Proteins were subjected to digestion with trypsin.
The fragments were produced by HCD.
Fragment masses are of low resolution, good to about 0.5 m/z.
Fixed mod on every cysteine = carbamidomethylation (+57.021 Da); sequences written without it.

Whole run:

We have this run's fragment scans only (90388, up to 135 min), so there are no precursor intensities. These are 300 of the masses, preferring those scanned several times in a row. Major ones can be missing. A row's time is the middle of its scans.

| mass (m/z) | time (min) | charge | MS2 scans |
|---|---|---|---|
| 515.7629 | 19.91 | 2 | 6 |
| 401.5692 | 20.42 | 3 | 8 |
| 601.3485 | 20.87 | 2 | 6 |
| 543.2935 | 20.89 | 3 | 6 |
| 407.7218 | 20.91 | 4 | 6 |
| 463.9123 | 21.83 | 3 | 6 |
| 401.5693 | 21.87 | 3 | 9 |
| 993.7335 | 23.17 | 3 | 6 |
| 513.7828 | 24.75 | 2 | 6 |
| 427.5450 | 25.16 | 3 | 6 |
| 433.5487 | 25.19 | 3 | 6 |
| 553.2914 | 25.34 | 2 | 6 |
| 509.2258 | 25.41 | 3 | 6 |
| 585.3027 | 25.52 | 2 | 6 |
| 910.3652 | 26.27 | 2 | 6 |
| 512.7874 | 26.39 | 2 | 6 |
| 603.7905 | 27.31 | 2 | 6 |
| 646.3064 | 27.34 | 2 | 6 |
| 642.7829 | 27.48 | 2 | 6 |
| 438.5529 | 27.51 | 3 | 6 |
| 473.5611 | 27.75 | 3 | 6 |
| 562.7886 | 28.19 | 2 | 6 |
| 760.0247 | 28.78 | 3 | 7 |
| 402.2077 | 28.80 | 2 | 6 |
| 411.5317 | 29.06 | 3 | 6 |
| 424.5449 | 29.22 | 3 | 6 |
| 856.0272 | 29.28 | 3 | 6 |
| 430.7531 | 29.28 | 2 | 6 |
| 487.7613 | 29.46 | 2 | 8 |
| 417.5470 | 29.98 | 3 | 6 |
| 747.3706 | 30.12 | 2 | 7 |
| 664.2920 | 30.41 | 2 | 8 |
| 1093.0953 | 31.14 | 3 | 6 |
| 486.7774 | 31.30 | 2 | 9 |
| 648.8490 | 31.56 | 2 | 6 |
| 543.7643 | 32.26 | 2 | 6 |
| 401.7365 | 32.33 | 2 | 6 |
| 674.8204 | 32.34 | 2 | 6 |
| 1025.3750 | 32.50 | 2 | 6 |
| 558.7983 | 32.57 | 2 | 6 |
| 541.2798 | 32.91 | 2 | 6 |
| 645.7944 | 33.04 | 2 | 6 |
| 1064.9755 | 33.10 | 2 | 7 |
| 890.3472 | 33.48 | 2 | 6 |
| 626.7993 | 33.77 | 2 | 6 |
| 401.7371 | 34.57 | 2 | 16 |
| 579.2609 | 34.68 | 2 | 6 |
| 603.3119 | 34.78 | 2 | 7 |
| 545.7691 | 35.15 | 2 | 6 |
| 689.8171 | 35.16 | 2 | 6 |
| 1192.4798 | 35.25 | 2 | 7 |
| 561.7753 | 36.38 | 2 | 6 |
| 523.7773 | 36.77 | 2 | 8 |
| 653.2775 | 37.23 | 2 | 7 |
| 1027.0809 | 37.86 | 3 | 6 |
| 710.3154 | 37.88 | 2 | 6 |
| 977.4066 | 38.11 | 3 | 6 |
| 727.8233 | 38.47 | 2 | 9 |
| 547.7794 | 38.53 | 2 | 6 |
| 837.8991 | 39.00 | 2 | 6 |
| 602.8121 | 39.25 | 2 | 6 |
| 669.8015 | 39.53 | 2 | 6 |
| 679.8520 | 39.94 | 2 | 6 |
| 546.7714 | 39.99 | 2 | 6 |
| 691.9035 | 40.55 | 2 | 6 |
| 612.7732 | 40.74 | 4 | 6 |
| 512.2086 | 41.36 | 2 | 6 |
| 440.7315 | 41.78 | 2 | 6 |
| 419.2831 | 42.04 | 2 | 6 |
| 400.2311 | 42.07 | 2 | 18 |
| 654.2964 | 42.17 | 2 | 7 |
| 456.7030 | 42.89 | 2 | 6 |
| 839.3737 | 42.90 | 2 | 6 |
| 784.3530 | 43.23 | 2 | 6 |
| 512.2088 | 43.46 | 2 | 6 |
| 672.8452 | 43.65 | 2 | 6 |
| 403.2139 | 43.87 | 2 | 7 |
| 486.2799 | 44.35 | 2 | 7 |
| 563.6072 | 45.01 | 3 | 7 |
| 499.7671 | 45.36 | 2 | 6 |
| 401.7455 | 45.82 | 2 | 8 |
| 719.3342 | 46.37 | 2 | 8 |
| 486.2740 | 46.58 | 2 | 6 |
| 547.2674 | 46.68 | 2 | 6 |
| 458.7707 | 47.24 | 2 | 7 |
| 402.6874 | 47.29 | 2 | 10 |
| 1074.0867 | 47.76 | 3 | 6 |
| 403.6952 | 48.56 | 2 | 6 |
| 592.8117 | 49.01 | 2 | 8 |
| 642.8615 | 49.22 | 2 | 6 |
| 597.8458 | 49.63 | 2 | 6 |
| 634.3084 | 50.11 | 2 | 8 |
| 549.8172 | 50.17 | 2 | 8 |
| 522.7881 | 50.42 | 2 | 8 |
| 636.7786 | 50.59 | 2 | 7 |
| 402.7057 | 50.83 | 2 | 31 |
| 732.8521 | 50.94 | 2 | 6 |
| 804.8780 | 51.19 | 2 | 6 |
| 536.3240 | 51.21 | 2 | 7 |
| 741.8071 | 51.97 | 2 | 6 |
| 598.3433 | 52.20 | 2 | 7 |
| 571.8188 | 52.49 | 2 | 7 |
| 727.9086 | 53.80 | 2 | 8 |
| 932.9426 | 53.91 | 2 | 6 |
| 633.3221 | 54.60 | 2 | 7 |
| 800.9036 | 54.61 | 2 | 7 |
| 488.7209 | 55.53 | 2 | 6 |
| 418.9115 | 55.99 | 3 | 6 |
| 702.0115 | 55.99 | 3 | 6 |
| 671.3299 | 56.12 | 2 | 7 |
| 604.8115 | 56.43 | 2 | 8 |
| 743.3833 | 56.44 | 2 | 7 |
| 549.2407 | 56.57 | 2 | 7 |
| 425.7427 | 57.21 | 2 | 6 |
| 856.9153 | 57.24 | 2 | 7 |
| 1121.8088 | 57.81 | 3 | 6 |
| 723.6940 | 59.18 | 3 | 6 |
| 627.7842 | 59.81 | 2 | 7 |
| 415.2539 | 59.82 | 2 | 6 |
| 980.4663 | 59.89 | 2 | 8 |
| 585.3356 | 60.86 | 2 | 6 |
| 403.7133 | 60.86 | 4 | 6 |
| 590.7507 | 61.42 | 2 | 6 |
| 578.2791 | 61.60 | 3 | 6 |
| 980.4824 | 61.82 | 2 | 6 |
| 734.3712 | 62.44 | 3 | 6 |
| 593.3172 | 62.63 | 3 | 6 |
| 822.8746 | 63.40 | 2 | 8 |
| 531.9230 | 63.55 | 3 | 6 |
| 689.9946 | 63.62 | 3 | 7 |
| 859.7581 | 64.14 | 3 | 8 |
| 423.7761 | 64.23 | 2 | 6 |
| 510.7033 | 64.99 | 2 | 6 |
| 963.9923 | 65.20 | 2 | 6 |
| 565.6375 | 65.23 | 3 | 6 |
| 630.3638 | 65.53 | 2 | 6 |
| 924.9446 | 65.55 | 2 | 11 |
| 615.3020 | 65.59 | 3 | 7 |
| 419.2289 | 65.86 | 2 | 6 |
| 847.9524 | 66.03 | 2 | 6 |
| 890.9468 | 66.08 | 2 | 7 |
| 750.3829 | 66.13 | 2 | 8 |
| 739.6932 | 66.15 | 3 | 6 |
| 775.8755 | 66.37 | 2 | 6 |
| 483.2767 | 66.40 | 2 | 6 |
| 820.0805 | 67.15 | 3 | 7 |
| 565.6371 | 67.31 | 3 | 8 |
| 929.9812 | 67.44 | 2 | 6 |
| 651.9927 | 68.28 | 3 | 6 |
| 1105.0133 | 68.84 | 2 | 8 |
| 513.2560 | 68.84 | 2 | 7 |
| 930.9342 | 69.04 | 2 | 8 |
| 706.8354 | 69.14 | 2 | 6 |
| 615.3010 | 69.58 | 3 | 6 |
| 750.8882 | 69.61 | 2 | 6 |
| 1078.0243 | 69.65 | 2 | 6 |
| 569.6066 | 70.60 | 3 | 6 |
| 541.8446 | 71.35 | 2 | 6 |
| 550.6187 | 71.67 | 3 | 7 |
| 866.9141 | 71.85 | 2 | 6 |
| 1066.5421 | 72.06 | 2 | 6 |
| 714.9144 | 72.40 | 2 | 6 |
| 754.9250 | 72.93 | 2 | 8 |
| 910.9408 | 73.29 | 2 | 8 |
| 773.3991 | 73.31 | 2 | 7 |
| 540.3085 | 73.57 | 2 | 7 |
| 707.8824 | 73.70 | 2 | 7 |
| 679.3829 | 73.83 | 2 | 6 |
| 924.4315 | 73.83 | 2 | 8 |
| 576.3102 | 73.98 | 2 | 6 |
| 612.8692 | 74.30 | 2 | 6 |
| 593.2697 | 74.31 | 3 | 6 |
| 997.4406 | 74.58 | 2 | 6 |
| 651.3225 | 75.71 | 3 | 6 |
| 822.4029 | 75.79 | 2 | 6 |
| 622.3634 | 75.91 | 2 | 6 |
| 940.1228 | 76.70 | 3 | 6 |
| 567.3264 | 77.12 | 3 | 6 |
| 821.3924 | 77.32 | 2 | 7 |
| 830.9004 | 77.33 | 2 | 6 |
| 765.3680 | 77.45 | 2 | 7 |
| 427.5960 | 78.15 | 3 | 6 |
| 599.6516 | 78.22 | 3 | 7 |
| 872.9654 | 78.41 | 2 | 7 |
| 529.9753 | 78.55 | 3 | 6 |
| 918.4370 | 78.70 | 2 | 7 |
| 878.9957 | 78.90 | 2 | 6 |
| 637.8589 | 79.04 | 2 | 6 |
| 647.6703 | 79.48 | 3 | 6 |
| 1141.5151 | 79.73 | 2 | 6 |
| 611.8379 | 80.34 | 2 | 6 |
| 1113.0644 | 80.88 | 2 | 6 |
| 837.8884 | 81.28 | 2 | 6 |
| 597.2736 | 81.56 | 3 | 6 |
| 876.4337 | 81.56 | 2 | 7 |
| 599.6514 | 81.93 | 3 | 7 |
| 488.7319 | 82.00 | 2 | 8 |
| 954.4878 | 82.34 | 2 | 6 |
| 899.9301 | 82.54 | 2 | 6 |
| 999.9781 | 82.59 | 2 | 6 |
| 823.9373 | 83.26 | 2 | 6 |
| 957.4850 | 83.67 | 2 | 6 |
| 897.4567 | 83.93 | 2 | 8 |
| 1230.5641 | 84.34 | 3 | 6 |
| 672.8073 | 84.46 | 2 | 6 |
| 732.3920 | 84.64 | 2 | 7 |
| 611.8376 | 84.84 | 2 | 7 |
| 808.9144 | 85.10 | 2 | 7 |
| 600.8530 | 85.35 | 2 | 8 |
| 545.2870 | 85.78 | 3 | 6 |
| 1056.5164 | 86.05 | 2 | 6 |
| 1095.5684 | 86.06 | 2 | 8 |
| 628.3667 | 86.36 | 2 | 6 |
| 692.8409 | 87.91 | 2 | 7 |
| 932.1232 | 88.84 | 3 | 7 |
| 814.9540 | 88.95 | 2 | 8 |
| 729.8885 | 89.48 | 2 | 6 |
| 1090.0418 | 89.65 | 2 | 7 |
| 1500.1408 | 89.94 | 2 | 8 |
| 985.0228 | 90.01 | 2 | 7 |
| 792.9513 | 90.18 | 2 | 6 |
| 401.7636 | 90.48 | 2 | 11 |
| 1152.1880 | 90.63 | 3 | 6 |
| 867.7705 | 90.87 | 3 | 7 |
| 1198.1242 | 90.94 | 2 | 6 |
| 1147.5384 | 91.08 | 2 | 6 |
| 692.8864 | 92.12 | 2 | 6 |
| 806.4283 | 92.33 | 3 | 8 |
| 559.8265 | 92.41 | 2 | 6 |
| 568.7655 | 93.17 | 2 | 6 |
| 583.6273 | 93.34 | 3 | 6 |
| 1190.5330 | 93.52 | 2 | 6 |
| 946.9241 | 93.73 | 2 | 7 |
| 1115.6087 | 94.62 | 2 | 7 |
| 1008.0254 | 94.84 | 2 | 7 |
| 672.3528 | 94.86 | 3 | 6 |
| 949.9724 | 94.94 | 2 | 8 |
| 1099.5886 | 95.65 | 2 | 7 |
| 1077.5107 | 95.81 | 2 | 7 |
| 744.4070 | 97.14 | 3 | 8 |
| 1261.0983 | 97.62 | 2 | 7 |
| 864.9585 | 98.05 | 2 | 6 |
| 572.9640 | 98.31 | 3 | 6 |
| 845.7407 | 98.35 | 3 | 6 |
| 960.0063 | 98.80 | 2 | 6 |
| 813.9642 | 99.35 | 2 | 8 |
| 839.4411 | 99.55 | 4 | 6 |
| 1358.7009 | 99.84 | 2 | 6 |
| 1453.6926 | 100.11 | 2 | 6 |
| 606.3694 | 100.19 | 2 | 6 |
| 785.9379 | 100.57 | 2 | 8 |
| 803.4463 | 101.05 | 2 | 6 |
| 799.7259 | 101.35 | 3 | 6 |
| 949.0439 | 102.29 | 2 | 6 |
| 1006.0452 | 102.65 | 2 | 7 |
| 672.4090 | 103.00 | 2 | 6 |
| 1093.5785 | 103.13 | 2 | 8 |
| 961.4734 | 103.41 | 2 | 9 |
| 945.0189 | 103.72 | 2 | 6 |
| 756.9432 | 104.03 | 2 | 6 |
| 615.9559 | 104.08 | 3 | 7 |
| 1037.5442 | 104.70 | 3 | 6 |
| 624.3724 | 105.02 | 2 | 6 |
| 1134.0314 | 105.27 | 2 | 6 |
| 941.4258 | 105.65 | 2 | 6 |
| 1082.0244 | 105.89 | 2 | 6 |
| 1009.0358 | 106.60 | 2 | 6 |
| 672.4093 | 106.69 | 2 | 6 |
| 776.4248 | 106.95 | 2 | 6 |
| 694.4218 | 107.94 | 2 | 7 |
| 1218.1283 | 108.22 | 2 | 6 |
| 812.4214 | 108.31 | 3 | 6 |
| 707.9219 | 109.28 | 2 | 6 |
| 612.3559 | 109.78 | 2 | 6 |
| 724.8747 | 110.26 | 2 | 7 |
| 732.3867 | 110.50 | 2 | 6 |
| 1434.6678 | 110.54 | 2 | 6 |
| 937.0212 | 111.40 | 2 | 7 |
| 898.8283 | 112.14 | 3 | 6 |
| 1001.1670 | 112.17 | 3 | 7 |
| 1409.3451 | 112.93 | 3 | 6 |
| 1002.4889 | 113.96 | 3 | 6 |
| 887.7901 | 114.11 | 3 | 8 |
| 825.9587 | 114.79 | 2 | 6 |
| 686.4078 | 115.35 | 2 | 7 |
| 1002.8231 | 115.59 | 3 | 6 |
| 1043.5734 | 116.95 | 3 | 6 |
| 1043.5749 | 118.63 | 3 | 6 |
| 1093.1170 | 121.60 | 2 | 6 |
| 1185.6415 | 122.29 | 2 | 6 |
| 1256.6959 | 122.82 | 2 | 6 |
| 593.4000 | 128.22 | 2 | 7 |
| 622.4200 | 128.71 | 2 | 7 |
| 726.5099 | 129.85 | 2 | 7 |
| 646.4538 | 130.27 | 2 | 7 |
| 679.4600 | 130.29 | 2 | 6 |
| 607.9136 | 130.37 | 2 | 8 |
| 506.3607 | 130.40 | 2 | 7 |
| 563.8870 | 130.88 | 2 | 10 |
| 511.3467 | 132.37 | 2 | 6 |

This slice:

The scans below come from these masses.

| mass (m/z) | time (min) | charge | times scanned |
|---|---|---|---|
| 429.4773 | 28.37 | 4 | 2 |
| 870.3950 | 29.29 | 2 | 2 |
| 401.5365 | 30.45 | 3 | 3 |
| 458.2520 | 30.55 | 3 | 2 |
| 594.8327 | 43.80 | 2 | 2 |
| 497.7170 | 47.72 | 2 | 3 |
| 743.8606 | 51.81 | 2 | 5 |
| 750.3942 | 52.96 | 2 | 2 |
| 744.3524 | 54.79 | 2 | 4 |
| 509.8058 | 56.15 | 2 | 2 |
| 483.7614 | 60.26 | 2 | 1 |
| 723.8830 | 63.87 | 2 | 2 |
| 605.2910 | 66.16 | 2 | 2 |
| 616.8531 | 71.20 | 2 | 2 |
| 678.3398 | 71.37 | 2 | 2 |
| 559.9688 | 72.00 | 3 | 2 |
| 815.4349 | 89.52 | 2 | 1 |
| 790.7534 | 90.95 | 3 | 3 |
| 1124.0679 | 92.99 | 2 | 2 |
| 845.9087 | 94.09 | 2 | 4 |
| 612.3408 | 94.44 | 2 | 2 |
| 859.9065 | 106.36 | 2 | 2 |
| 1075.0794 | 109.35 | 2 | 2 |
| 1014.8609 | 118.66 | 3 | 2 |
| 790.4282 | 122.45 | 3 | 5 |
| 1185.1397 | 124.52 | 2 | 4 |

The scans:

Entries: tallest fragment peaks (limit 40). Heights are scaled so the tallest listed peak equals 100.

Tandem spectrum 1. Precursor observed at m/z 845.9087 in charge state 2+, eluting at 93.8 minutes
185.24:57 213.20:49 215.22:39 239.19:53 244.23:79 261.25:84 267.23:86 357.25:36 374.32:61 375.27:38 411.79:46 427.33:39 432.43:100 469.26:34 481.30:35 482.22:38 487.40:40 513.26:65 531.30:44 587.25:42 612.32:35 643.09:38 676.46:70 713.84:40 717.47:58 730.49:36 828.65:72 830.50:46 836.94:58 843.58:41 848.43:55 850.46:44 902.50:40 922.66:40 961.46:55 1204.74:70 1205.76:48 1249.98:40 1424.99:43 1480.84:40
Proposed peptides:
* HEDMYTAINELINK 0.99
Annotated peaks: a2 = 239.19, y2 = 261.25, b2 = 267.23, y3 = 374.32, b8^2 = 481.30, y4 = 487.40, b4 = 513.26, b5 = 676.46, y6 = 730.49, prec-H2O^2 = 836.94, y7 = 843.58, b7 = 848.43, b8 = 961.46, y12 = 1424.99

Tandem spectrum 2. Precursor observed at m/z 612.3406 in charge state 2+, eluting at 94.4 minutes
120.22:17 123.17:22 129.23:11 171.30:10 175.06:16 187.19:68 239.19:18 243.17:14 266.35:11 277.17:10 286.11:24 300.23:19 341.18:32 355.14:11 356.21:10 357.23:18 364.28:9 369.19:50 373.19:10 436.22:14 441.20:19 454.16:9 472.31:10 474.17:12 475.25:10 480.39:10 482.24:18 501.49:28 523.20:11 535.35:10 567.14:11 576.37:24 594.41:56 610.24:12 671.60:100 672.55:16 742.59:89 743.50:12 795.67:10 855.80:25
Proposed peptides:
* [Gln->pyro-Glu]-QAGEIAGLNVLR 0.99
Annotated peaks: y1 = 175.06, a4 = 341.18, b4 = 369.19, a5 = 454.16, b5 = 482.24, y4 = 501.49, b6-H2O = 535.35, b7 = 610.24, y6 = 671.60, y6 M+1 = 672.55, y7 = 742.59, y7 M+1 = 743.50, y8 = 855.80

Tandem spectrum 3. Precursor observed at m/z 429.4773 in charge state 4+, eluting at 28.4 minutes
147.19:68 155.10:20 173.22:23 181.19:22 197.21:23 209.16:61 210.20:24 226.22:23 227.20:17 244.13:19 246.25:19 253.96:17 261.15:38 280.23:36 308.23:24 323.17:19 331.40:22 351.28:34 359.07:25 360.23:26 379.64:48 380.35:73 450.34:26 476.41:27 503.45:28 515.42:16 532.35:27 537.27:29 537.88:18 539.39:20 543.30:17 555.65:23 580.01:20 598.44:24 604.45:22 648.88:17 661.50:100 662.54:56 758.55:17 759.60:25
Proposed peptides:
* AAAHVVGPQEDHTAALK 0.90
Annotated peaks: y1 = 147.19, y3 = 331.40, b4 = 351.28, b5 = 450.34, y5 = 503.45, y10^2 = 555.65

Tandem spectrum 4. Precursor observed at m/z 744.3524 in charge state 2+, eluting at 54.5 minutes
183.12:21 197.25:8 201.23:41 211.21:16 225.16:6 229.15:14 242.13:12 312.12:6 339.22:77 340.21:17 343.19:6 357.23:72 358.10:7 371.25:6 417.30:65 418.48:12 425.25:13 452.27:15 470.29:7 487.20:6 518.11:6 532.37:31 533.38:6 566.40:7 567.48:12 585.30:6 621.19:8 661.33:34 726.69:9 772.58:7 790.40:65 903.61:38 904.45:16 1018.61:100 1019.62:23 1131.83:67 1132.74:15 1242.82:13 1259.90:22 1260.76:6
Proposed peptides:
* EVQLDIEEN[Deamidated]GGQR 0.98
Annotated peaks: a2 = 201.23, b2-H2O = 211.21, b2 = 229.15, b3-H2O = 339.22, y3-NH3 = 343.19, b3 = 357.23, b3 M+1 = 358.10, y4 = 417.30, y4 M+1 = 418.48, b4-H2O or y8^2 = 452.27, b4 = 470.29, y5 = 532.37, y5 M+1 = 533.38, y10^2 = 566.40, b5-H2O = 567.48, b5 = 585.30, y6 = 661.33, y7-H2O = 772.58, y7 = 790.40, y8 = 903.61, y8 M+1 = 904.45, y9 = 1018.61, y9 M+1 = 1019.62, y10 = 1131.83, y10 M+1 = 1132.74, y11 = 1259.90, y11 M+1 = 1260.76

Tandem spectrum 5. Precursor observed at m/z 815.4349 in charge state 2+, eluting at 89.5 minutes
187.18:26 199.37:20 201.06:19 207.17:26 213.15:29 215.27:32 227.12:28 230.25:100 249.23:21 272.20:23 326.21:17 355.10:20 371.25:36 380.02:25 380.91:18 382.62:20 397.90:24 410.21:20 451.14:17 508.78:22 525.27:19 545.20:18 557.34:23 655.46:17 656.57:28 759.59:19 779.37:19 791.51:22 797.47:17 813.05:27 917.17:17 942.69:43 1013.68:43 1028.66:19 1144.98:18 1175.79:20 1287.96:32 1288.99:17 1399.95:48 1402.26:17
Proposed peptides:
* LLDSGMAGDNVGVLLR 0.90
Annotated peaks: a2 = 199.37, b2 = 227.12, y5 = 557.34, y6 = 656.57, y9 = 942.69, y10 = 1013.68

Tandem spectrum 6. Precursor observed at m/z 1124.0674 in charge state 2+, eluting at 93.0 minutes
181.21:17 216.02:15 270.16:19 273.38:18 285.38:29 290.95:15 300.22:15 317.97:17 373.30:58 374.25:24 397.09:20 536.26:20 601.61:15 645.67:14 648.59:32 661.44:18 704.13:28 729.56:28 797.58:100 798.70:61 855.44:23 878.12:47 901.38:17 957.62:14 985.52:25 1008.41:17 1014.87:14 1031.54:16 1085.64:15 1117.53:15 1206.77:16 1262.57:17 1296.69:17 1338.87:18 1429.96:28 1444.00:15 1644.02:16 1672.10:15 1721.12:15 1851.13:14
Proposed peptides:
* AAAAIEGGYFGDEVVPVEVPTR 0.90
Annotated peaks: b4 = 285.38, y3 = 373.30, y5 = 601.61, y12^2 = 648.59, y7 = 797.58, y7 M+1 = 798.70, b11 = 1008.41, y12 = 1296.69, y13 = 1444.00, y16 = 1721.12

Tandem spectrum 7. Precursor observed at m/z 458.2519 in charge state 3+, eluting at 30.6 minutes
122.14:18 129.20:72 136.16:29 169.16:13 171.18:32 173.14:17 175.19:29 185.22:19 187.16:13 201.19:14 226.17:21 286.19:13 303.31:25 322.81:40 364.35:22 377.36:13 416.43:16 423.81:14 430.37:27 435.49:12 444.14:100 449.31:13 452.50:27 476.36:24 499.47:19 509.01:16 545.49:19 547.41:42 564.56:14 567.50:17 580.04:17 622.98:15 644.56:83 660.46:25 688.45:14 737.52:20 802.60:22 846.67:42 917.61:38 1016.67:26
Proposed peptides:
* KVEGLGEDEIKR 0.99
Annotated peaks: y1 = 175.19, y2-NH3 = 286.19, y2 = 303.31, y3 = 416.43, y7^2 = 423.81, prec-H2O^3 = 452.50, a5 = 499.47, y9^2 = 509.01, y4 = 545.49, y10-H2O^2 = 564.56, y11^2 = 622.98, y5 = 660.46, y7 = 846.67, y9 = 1016.67

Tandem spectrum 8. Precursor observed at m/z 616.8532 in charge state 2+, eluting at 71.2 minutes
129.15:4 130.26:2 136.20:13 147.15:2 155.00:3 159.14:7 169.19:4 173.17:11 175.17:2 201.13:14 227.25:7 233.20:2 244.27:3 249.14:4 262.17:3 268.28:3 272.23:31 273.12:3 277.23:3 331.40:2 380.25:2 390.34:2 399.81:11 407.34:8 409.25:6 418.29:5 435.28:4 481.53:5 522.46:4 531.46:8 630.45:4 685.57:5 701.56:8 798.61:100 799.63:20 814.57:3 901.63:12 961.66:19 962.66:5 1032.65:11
Proposed peptides:
* TGLYPAVISGVR 0.99
Annotated peaks: Y immonium = 136.20, b2 = 159.14, y1 = 175.17, a3 = 244.27, b3 = 272.23, y3 = 331.40, y8^2 = 399.81, a4 = 407.34, y4 = 418.29, b4 = 435.28, y9^2 = 481.53, y5 = 531.46, y6 = 630.45, y7 = 701.56, y8 = 798.61, y8 M+1 = 799.63, y9 = 961.66, y9 M+1 = 962.66

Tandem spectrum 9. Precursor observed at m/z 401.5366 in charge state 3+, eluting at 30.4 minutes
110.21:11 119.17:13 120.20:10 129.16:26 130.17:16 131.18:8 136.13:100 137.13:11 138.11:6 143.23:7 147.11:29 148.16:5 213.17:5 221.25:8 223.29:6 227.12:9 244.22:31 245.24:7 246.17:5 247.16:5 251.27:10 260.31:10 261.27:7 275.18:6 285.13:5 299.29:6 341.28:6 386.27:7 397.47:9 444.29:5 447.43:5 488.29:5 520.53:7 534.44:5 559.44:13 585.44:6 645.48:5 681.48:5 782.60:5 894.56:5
Proposed peptides:
* YGAETFHHLK 0.99
Annotated peaks: H immonium = 110.21, y1-H2O = 129.16, Y immonium = 136.13, y1 = 147.11, b2 = 221.25, y2 = 260.31, y5^2 = 341.28, y3 = 397.47, y7-H2O^2 = 447.43, y4 = 534.44, y5 = 681.48, y6 = 782.60, y7-NH3 = 894.56

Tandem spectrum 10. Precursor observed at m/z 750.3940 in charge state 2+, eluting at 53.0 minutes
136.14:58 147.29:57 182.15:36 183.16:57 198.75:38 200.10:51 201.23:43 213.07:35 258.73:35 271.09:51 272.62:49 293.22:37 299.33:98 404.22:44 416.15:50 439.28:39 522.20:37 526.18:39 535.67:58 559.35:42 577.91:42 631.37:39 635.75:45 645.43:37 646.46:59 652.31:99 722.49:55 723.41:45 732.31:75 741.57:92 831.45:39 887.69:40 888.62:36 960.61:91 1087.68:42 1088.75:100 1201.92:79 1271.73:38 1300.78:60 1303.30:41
Proposed peptides:
* QAVIQEAEASGQIR 0.99
Annotated peaks: b2-H2O = 182.15, b2-NH3 = 183.16, b2 = 200.10, b3 = 299.33, y3 or y8^2 = 416.15, y6 = 631.37, prec-H2O^2 = 741.57, y8 = 831.45, y9 = 960.61, y10 = 1088.75, y11 = 1201.92, y12 = 1300.78

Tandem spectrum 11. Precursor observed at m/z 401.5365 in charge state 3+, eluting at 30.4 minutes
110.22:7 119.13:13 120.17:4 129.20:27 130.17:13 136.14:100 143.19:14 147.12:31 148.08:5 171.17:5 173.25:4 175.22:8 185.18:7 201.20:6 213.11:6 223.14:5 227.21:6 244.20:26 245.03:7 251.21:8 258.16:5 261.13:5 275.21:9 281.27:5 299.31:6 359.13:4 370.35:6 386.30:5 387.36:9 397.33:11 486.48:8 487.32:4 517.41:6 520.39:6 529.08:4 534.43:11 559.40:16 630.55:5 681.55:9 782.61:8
Same precursor as scan 9 and at about the same time. The peaks in common include that scan's y1, y3, y4, y5 and y6.
Proposed peptides:
* YGAETFHHLK 0.99
Annotated peaks: H immonium = 110.22, y1-H2O = 129.20, Y immonium = 136.14, y1 = 147.12, y3 = 397.33, y4-NH3 = 517.41, b9^2 = 529.08, y4 = 534.43, y5 = 681.55, y6 = 782.61

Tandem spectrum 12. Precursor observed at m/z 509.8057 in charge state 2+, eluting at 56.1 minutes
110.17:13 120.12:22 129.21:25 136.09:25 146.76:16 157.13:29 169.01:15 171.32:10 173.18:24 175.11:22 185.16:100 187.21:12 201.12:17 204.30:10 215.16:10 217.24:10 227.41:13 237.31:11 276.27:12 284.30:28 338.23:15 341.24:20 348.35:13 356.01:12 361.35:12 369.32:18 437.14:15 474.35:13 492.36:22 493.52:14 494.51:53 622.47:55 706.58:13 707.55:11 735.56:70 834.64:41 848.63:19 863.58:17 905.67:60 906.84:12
Proposed peptides:
* IAVIQGVYR 0.99
Annotated peaks: Y immonium = 136.09, a2 or y1-H2O = 157.13, y1 = 175.11, b2 = 185.16, b3 = 284.30, y2 = 338.23, y3 = 437.14, y4 = 494.51, y5 = 622.47, y6 = 735.56, y7 = 834.64, y8 = 905.67, y8 M+1 = 906.84

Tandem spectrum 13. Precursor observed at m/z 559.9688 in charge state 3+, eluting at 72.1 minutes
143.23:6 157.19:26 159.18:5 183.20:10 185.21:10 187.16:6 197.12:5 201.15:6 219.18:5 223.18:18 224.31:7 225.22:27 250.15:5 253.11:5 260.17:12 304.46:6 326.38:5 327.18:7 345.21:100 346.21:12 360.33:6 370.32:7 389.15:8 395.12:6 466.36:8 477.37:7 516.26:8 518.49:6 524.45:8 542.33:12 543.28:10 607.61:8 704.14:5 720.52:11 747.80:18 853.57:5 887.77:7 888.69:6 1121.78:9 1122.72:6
Proposed peptides:
* ALSDGLPHAESLAAAVR 0.90
Annotated peaks: a2 or y1-H2O = 157.19, b2 = 185.21, y3 = 345.21, y14^2 = 704.14, y15^2 = 747.80, y9 = 887.77, y11 = 1121.78, y11 M+1 = 1122.72

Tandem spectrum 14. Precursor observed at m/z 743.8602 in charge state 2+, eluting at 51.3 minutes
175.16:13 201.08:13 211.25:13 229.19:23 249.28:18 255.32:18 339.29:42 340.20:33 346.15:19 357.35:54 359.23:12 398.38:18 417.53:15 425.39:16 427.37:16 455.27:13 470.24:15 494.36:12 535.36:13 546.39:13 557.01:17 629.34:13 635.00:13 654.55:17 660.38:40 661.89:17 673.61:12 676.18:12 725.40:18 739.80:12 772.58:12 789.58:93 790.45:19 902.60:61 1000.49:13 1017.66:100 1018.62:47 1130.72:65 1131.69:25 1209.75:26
Relative to scan 4, the neutral mass is about 0.98 Da lighter. The peaks in common include scan 4's b2, b3, b4 and y4.
Proposed peptides:
* EVQLDIEENGGQR 0.98
Annotated peaks: y1 = 175.16, a2 = 201.08, b2-H2O = 211.25, b2 = 229.19, b3-H2O = 339.29, b3 = 357.35, y4 = 417.53, b4 = 470.24, y6 = 660.38, y7 = 789.58, y7 M+1 = 790.45, y8 = 902.60, y9-NH3 = 1000.49, y9 = 1017.66, y9 M+1 = 1018.62, y10 = 1130.72, y10 M+1 = 1131.69

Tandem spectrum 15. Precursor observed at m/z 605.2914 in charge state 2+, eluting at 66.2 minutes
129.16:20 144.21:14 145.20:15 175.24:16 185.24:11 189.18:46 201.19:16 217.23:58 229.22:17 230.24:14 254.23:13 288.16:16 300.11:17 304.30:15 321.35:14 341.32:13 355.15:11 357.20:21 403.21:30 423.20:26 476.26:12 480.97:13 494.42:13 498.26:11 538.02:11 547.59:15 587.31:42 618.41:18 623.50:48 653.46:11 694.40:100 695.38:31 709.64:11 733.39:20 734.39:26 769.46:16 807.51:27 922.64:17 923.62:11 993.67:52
Proposed peptides:
* SEADIAAEFTR 0.99
Annotated peaks: y1 = 175.24, a2 = 189.18, b2 = 217.23, b3 = 288.16, b4 = 403.21, y3 = 423.20, b5-H2O = 498.26, b6 = 587.31, y5 = 623.50, y6 = 694.40, y6 M+1 = 695.38, b8-H2O = 769.46, y7 = 807.51, y8 = 922.64, y8 M+1 = 923.62, y9 = 993.67

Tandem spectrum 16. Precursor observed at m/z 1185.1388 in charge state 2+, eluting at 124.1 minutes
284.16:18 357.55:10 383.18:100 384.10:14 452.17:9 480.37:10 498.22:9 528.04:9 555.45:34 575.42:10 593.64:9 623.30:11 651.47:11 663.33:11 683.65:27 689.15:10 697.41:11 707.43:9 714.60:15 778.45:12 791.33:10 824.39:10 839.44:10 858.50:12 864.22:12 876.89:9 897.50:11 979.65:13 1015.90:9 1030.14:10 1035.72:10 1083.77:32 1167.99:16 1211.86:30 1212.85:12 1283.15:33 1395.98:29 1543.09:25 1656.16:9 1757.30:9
Proposed peptides:
* TDPADLTLFLAQSVVDQPALVR 0.90
Annotated peaks: y5 = 555.45, y6 = 683.65, b7 = 714.60, y8 = 897.50, y9-NH3 = 979.65, y10 = 1083.77, y11 = 1211.86, y11 M+1 = 1212.85, y12 = 1283.15, y13 = 1395.98, y14 = 1543.09, y15 = 1656.16, y16 = 1757.30

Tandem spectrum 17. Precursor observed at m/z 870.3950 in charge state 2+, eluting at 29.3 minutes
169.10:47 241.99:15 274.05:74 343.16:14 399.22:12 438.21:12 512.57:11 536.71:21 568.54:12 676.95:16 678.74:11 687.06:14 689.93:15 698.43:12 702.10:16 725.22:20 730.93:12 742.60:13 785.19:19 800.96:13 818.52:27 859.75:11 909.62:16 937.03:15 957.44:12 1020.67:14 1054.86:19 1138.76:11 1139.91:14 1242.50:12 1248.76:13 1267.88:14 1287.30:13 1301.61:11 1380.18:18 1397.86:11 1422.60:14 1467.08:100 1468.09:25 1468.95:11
Proposed peptides:
* GAGGTAVHEEETQQAPAS 0.90
Annotated peaks: y3 = 274.05, b10 = 909.62, b11-H2O = 1020.67, b12 = 1139.91, b13 = 1267.88, b15 = 1467.08, b15 M+1 = 1468.09

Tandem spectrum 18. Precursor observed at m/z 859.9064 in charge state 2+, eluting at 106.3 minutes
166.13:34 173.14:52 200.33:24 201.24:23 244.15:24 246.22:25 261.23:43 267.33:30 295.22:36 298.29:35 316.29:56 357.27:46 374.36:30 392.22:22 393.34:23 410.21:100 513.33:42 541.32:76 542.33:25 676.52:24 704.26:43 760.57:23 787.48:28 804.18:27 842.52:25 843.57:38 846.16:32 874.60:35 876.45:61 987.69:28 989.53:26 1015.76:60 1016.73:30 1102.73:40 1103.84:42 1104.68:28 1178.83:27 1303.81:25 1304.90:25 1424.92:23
Relative to scan 1, the neutral mass is about 28.00 Da heavier. The peaks in common include scan 1's y2, y3, y7 and y12. Shifted by that mass: that scan's b2 to 295.22, b4 to 541.32, b5 to 704.26, b7 to 876.45, b8 to 989.53.
Proposed peptides:
* [Formyl]-HEDMYTAINELINK 0.85
Annotated peaks: b1 = 166.13, y2-NH3 = 244.15, y2 = 261.23, a2 = 267.33, b2 = 295.22, y3 = 374.36, b3-H2O = 392.22, b3 = 410.21, a4 = 513.33, b4 = 541.32, b4 M+1 = 542.33, b5 = 704.26, y7 = 843.57, b7 = 876.45, b8 = 989.53, y9 = 1015.76, y9 M+1 = 1016.73, y10 = 1178.83, y12 = 1424.92

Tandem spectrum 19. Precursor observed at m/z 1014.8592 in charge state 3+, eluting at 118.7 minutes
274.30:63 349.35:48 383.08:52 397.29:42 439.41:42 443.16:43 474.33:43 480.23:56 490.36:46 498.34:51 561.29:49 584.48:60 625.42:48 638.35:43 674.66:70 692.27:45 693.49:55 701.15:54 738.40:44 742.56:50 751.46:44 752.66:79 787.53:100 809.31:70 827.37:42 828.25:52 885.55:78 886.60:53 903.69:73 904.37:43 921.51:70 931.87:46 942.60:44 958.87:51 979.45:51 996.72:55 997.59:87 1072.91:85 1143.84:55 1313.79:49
Proposed peptides:
* VETQGSVGTADALTPSEIAAADAVILATDVR selected as M+1 0.90
Annotated peaks: y2 = 274.30, y4 = 490.36, y5 = 561.29, y6 = 674.66, y7 = 787.53, y10 = 1072.91, y11 = 1143.84

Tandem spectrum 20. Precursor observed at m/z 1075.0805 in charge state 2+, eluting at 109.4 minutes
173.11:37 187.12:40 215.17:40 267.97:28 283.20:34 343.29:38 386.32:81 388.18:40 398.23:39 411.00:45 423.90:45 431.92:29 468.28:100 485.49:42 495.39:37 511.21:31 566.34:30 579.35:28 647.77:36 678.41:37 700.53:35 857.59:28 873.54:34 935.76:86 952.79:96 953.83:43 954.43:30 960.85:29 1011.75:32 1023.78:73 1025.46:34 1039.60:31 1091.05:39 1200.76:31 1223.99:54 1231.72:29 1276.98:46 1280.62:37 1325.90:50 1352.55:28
Proposed peptides:
* DVSNVYFTSLAPSLAVVPAAK 0.90
Annotated peaks: a2 = 187.12, b2 = 215.17, y4 = 386.32, b4-H2O = 398.23, y5 = 485.49, b6 = 678.41, y10 = 952.79, y10 M+1 = 953.83, y11 = 1023.78, y13 = 1223.99

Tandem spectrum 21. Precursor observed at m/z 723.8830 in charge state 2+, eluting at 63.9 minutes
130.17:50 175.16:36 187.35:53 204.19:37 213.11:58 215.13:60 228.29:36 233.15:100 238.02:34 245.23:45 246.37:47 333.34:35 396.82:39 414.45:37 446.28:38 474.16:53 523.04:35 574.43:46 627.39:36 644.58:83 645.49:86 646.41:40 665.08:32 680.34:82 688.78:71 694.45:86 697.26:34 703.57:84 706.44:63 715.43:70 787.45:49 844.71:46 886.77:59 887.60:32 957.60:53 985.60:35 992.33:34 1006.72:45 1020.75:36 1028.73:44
Proposed peptides:
* GTPYAAQLAAADAVK 0.99
Annotated peaks: a3 = 228.29, y2 = 246.37, y6 = 574.43, y7 = 645.49, y7 M+1 = 646.41, y9 = 886.77, y9 M+1 = 887.60, y10 = 957.60, y11 = 1028.73

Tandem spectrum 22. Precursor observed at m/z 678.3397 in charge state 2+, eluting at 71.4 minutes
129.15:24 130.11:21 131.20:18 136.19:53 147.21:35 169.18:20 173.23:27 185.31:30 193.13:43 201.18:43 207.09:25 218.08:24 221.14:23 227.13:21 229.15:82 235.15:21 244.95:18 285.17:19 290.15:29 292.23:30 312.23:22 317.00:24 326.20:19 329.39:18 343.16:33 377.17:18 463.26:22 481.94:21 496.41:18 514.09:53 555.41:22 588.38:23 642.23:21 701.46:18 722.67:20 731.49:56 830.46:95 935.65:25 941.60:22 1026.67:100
Proposed peptides:
* IDTPVEIDYYK 0.99
Annotated peaks: y1-H2O = 129.15, Y immonium = 136.19, y1 = 147.21, a2 = 201.18, b2 = 229.15, y2-H2O = 292.23, b3-H2O = 312.23, y8^2 = 514.09, y9-H2O^2 = 555.41, y4 = 588.38, y5 = 701.46, y6 = 830.46, y8 = 1026.67

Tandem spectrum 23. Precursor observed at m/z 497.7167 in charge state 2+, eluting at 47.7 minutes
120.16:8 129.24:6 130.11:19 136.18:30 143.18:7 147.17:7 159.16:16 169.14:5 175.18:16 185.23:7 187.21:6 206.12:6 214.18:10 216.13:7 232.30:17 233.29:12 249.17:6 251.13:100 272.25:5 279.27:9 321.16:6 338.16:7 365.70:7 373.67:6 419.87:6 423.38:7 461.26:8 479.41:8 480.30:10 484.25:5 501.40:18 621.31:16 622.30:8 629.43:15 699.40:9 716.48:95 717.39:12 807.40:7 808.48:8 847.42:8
Proposed peptides:
* DYSQYYR 0.85
Annotated peaks: Y immonium = 136.18, y1 = 175.18, a2 = 251.13, b2 = 279.27, y3-NH3 = 484.25, y3 = 501.40, y4 = 629.43, y5-NH3 = 699.40, y5 = 716.48, y5 M+1 = 717.39

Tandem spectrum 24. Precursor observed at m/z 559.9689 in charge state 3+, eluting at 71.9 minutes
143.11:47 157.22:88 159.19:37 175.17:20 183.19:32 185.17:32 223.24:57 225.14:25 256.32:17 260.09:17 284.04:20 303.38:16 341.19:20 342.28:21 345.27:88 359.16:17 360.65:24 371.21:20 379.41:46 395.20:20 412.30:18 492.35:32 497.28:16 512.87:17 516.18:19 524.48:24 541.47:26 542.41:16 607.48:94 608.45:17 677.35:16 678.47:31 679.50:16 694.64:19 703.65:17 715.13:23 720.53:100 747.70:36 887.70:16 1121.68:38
Same precursor as scan 13 and at about the same time. Recurring here: scan 13's b2, y3, y9, y11 and y15^2.
Proposed peptides:
* ALSDGLPHAESLAAAVR 0.90
Annotated peaks: a2 = 157.22, y1 = 175.17, b2 = 185.17, y2-H2O = 256.32, y10^3 = 342.28, y3 = 345.27, a4 = 359.16, y12^3 = 412.30, y10^2 = 512.87, y15^2 = 747.70, y9 = 887.70, y11 = 1121.68

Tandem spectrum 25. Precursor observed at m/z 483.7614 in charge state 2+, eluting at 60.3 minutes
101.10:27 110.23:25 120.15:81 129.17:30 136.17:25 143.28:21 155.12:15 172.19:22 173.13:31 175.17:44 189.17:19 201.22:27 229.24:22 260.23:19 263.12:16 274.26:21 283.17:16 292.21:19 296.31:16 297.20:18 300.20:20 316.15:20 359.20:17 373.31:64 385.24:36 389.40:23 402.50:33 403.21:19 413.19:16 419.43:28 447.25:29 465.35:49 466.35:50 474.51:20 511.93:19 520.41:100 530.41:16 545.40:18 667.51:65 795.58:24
Proposed peptides:
* GNQFFVVR 0.99
Annotated peaks: F immonium = 120.15, b2-NH3 = 155.12, b2 = 172.19, y1 = 175.17, y2 = 274.26, b3-NH3 = 283.17, b3 = 300.20, y3 = 373.31, b4 = 447.25, y4 = 520.41, y5 = 667.51, y6 = 795.58

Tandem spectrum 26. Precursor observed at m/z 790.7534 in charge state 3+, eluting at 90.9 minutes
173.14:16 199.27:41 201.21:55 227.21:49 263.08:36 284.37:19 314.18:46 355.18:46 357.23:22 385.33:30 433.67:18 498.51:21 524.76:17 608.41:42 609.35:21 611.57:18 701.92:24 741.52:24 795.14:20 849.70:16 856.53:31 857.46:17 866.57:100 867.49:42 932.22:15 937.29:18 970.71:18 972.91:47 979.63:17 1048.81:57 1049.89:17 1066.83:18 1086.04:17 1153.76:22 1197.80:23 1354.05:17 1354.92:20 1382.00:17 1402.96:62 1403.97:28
Proposed peptides:
* AELLAGVQWPEQPPLPERPDK 0.90
Annotated peaks: a2 = 173.14, b2 = 201.21, b3 = 314.18, b5 = 498.51, y6 = 741.52, y13^2 = 795.14, y16^2 = 937.29, y17^2 = 972.91, y9 = 1048.81, y9 M+1 = 1049.89, y19^2 = 1086.04, y12 = 1402.96, y12 M+1 = 1403.97

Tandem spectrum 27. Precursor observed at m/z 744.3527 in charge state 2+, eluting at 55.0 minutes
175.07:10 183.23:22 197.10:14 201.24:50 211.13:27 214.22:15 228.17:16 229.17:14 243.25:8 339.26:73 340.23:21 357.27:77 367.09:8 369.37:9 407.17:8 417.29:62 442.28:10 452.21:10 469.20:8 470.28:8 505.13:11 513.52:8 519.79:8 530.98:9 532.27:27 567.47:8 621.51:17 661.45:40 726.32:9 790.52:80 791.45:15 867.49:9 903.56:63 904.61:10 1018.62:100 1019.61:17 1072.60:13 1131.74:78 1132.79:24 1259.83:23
The same precursor as scan 4. Recurring here: that scan's y4, y5, y6, y7, y8, y9, y10 and y11.
Proposed peptides:
* EVQLDIEEN[Deamidated]GGQR 0.99
Annotated peaks: y1 = 175.07, a2 = 201.24, b2-H2O = 211.13, b3-H2O = 339.26, b3 = 357.27, y4 = 417.29, a4 = 442.28, b4-H2O or y8^2 = 452.21, b4 = 470.28, y5 = 532.27, b5-H2O = 567.47, y11-H2O^2 = 621.51, y6 = 661.45, y7 = 790.52, y7 M+1 = 791.45, y8 = 903.56, y8 M+1 = 904.61, y9 = 1018.62, y9 M+1 = 1019.61, y10 = 1131.74, y10 M+1 = 1132.79, y11 = 1259.83

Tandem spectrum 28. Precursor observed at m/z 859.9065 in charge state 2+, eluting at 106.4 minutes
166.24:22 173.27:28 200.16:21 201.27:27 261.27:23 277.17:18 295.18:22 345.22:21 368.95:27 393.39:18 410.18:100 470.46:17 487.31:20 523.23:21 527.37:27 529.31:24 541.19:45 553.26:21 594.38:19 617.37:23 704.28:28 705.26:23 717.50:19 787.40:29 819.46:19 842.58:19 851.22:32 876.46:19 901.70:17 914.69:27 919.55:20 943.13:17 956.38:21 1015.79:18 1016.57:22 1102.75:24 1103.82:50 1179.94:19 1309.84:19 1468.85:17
Same precursor as scan 18 and at about the same time. The peaks in common include scan 18's b1, b2, b3, b4, b5, b7, y2 and y9.
Proposed peptides:
* [Formyl]-HEDMYTAINELINK 0.90
Annotated peaks: b1 = 166.24, y2 = 261.27, b2-H2O = 277.17, b2 = 295.18, b3 = 410.18, y4-NH3 = 470.46, y4 = 487.31, b4-H2O = 523.23, b4 = 541.19, b5 = 704.28, b6-H2O = 787.40, prec-H2O^2 = 851.22, b7 = 876.46, y8 = 914.69, y9 = 1015.79, y11 = 1309.84

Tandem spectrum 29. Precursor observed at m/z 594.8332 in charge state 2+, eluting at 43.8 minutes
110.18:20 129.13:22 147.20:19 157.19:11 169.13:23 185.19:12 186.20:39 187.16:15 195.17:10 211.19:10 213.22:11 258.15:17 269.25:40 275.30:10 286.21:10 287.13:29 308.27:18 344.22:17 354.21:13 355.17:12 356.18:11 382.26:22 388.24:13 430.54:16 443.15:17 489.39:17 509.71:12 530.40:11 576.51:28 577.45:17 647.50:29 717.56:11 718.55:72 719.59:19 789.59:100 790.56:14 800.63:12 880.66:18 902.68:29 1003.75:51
Proposed peptides:
* GQTLAAASSAALK 0.99
Annotated peaks: y1-H2O = 129.13, y1 = 147.20, b2-NH3 = 169.13, b2 = 186.20, b3-H2O = 269.25, b3 = 287.13, b4-H2O = 382.26, y5 = 489.39, y6 = 576.51, y7 = 647.50, y8 = 718.55, y8 M+1 = 719.59, y9 = 789.59, y9 M+1 = 790.56, y10 = 902.68, y11 = 1003.75

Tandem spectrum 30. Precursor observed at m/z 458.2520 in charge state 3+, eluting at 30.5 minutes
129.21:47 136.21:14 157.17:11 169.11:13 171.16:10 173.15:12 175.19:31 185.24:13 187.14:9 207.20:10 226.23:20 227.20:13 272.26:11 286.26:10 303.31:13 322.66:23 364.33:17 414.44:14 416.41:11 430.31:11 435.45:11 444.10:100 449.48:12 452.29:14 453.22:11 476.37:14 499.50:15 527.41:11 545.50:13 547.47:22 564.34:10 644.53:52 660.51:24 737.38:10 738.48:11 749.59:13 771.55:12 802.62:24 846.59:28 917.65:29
The same precursor as scan 7 and at about the same time. The peaks in common include scan 7's y1, y2, y3, y4, y5 and y7.
Proposed peptides:
* KVEGLGEDEIKR 0.99
Annotated peaks: y1 = 175.19, y2 = 303.31, b4 = 414.44, y3 = 416.41, a5 = 499.50, b5 = 527.41, y4 = 545.50, y5 = 660.51, y6-H2O = 771.55, y7 = 846.59

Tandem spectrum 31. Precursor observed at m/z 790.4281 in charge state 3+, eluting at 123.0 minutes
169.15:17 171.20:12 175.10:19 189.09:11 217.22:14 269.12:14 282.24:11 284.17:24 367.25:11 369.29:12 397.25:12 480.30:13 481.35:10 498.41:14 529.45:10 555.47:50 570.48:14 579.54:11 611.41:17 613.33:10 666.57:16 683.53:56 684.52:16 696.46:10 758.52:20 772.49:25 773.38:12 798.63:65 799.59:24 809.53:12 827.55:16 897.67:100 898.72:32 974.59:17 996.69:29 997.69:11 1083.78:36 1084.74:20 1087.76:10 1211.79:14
Same neutral mass as scan 16, in a different charge state. Recurring here: scan 16's y5, y6, y8, y10 and y11.
Proposed peptides:
* TDPADLTLFLAQSVVDQPALVR 0.98
Annotated peaks: y1 = 175.10, b2 = 217.22, b4-H2O = 367.25, y3-H2O = 369.29, y5 = 555.47, b6 = 613.33, y6-NH3 = 666.57, y6 = 683.53, y6 M+1 = 684.52, b7-H2O = 696.46, y7 = 798.63, y7 M+1 = 799.59, b8-H2O = 809.53, b8 = 827.55, y8 = 897.67, y8 M+1 = 898.72, b9 = 974.59, y9 = 996.69, y9 M+1 = 997.69, y10 = 1083.78, y10 M+1 = 1084.74, b10 = 1087.76, y11 = 1211.79

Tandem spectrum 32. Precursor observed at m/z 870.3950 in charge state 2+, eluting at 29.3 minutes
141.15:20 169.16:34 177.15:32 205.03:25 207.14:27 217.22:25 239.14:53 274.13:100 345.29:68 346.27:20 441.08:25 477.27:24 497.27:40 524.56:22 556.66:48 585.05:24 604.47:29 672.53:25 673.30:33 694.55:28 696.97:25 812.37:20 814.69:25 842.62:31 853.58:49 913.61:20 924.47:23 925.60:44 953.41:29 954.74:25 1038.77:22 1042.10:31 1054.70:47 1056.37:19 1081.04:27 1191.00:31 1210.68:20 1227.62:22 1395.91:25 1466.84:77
Proposed peptides:
* GAGGTAVHEEETQQAPAS 0.60
Annotated peaks: y2 = 177.15, y3 = 274.13, y4 = 345.29, b11 = 1038.77, b14 = 1395.91, b15 = 1466.84

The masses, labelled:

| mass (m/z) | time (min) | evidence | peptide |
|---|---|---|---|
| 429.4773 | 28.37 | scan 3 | AAAHVVGPQEDHTAALK |
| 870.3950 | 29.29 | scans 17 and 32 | GAGGTAVHEEETQQAPAS |
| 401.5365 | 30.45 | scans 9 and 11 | YGAETFHHLK |
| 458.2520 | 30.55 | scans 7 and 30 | KVEGLGEDEIKR |
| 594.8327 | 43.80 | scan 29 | GQTLAAASSAALK |
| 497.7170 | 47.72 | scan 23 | DYSQYYR |
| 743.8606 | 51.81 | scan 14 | EVQLDIEENGGQR |
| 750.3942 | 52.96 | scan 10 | QAVIQEAEASGQIR |
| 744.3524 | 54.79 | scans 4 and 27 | EVQLDIEEN[Deamidated]GGQR |
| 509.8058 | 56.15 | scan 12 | IAVIQGVYR |
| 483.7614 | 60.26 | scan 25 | GNQFFVVR |
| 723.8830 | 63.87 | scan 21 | GTPYAAQLAAADAVK |
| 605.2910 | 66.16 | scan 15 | SEADIAAEFTR |
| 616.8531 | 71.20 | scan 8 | TGLYPAVISGVR |
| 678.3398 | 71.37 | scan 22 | IDTPVEIDYYK |
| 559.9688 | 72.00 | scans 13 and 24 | ALSDGLPHAESLAAAVR |
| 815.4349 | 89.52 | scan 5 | LLDSGMAGDNVGVLLR |
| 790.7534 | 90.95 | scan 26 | AELLAGVQWPEQPPLPERPDK |
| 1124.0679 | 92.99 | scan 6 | AAAAIEGGYFGDEVVPVEVPTR |
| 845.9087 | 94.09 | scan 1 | HEDMYTAINELINK |
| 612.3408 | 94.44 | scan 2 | [Gln->pyro-Glu]-QAGEIAGLNVLR |
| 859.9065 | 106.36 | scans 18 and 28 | [Formyl]-HEDMYTAINELINK |
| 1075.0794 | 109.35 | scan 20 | DVSNVYFTSLAPSLAVVPAAK |
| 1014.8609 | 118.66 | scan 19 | VETQGSVGTADALTPSEIAAADAVILATDVR selected as M+1 |
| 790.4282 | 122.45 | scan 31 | TDPADLTLFLAQSVVDQPALVR |
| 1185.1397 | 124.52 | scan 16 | TDPADLTLFLAQSVVDQPALVR |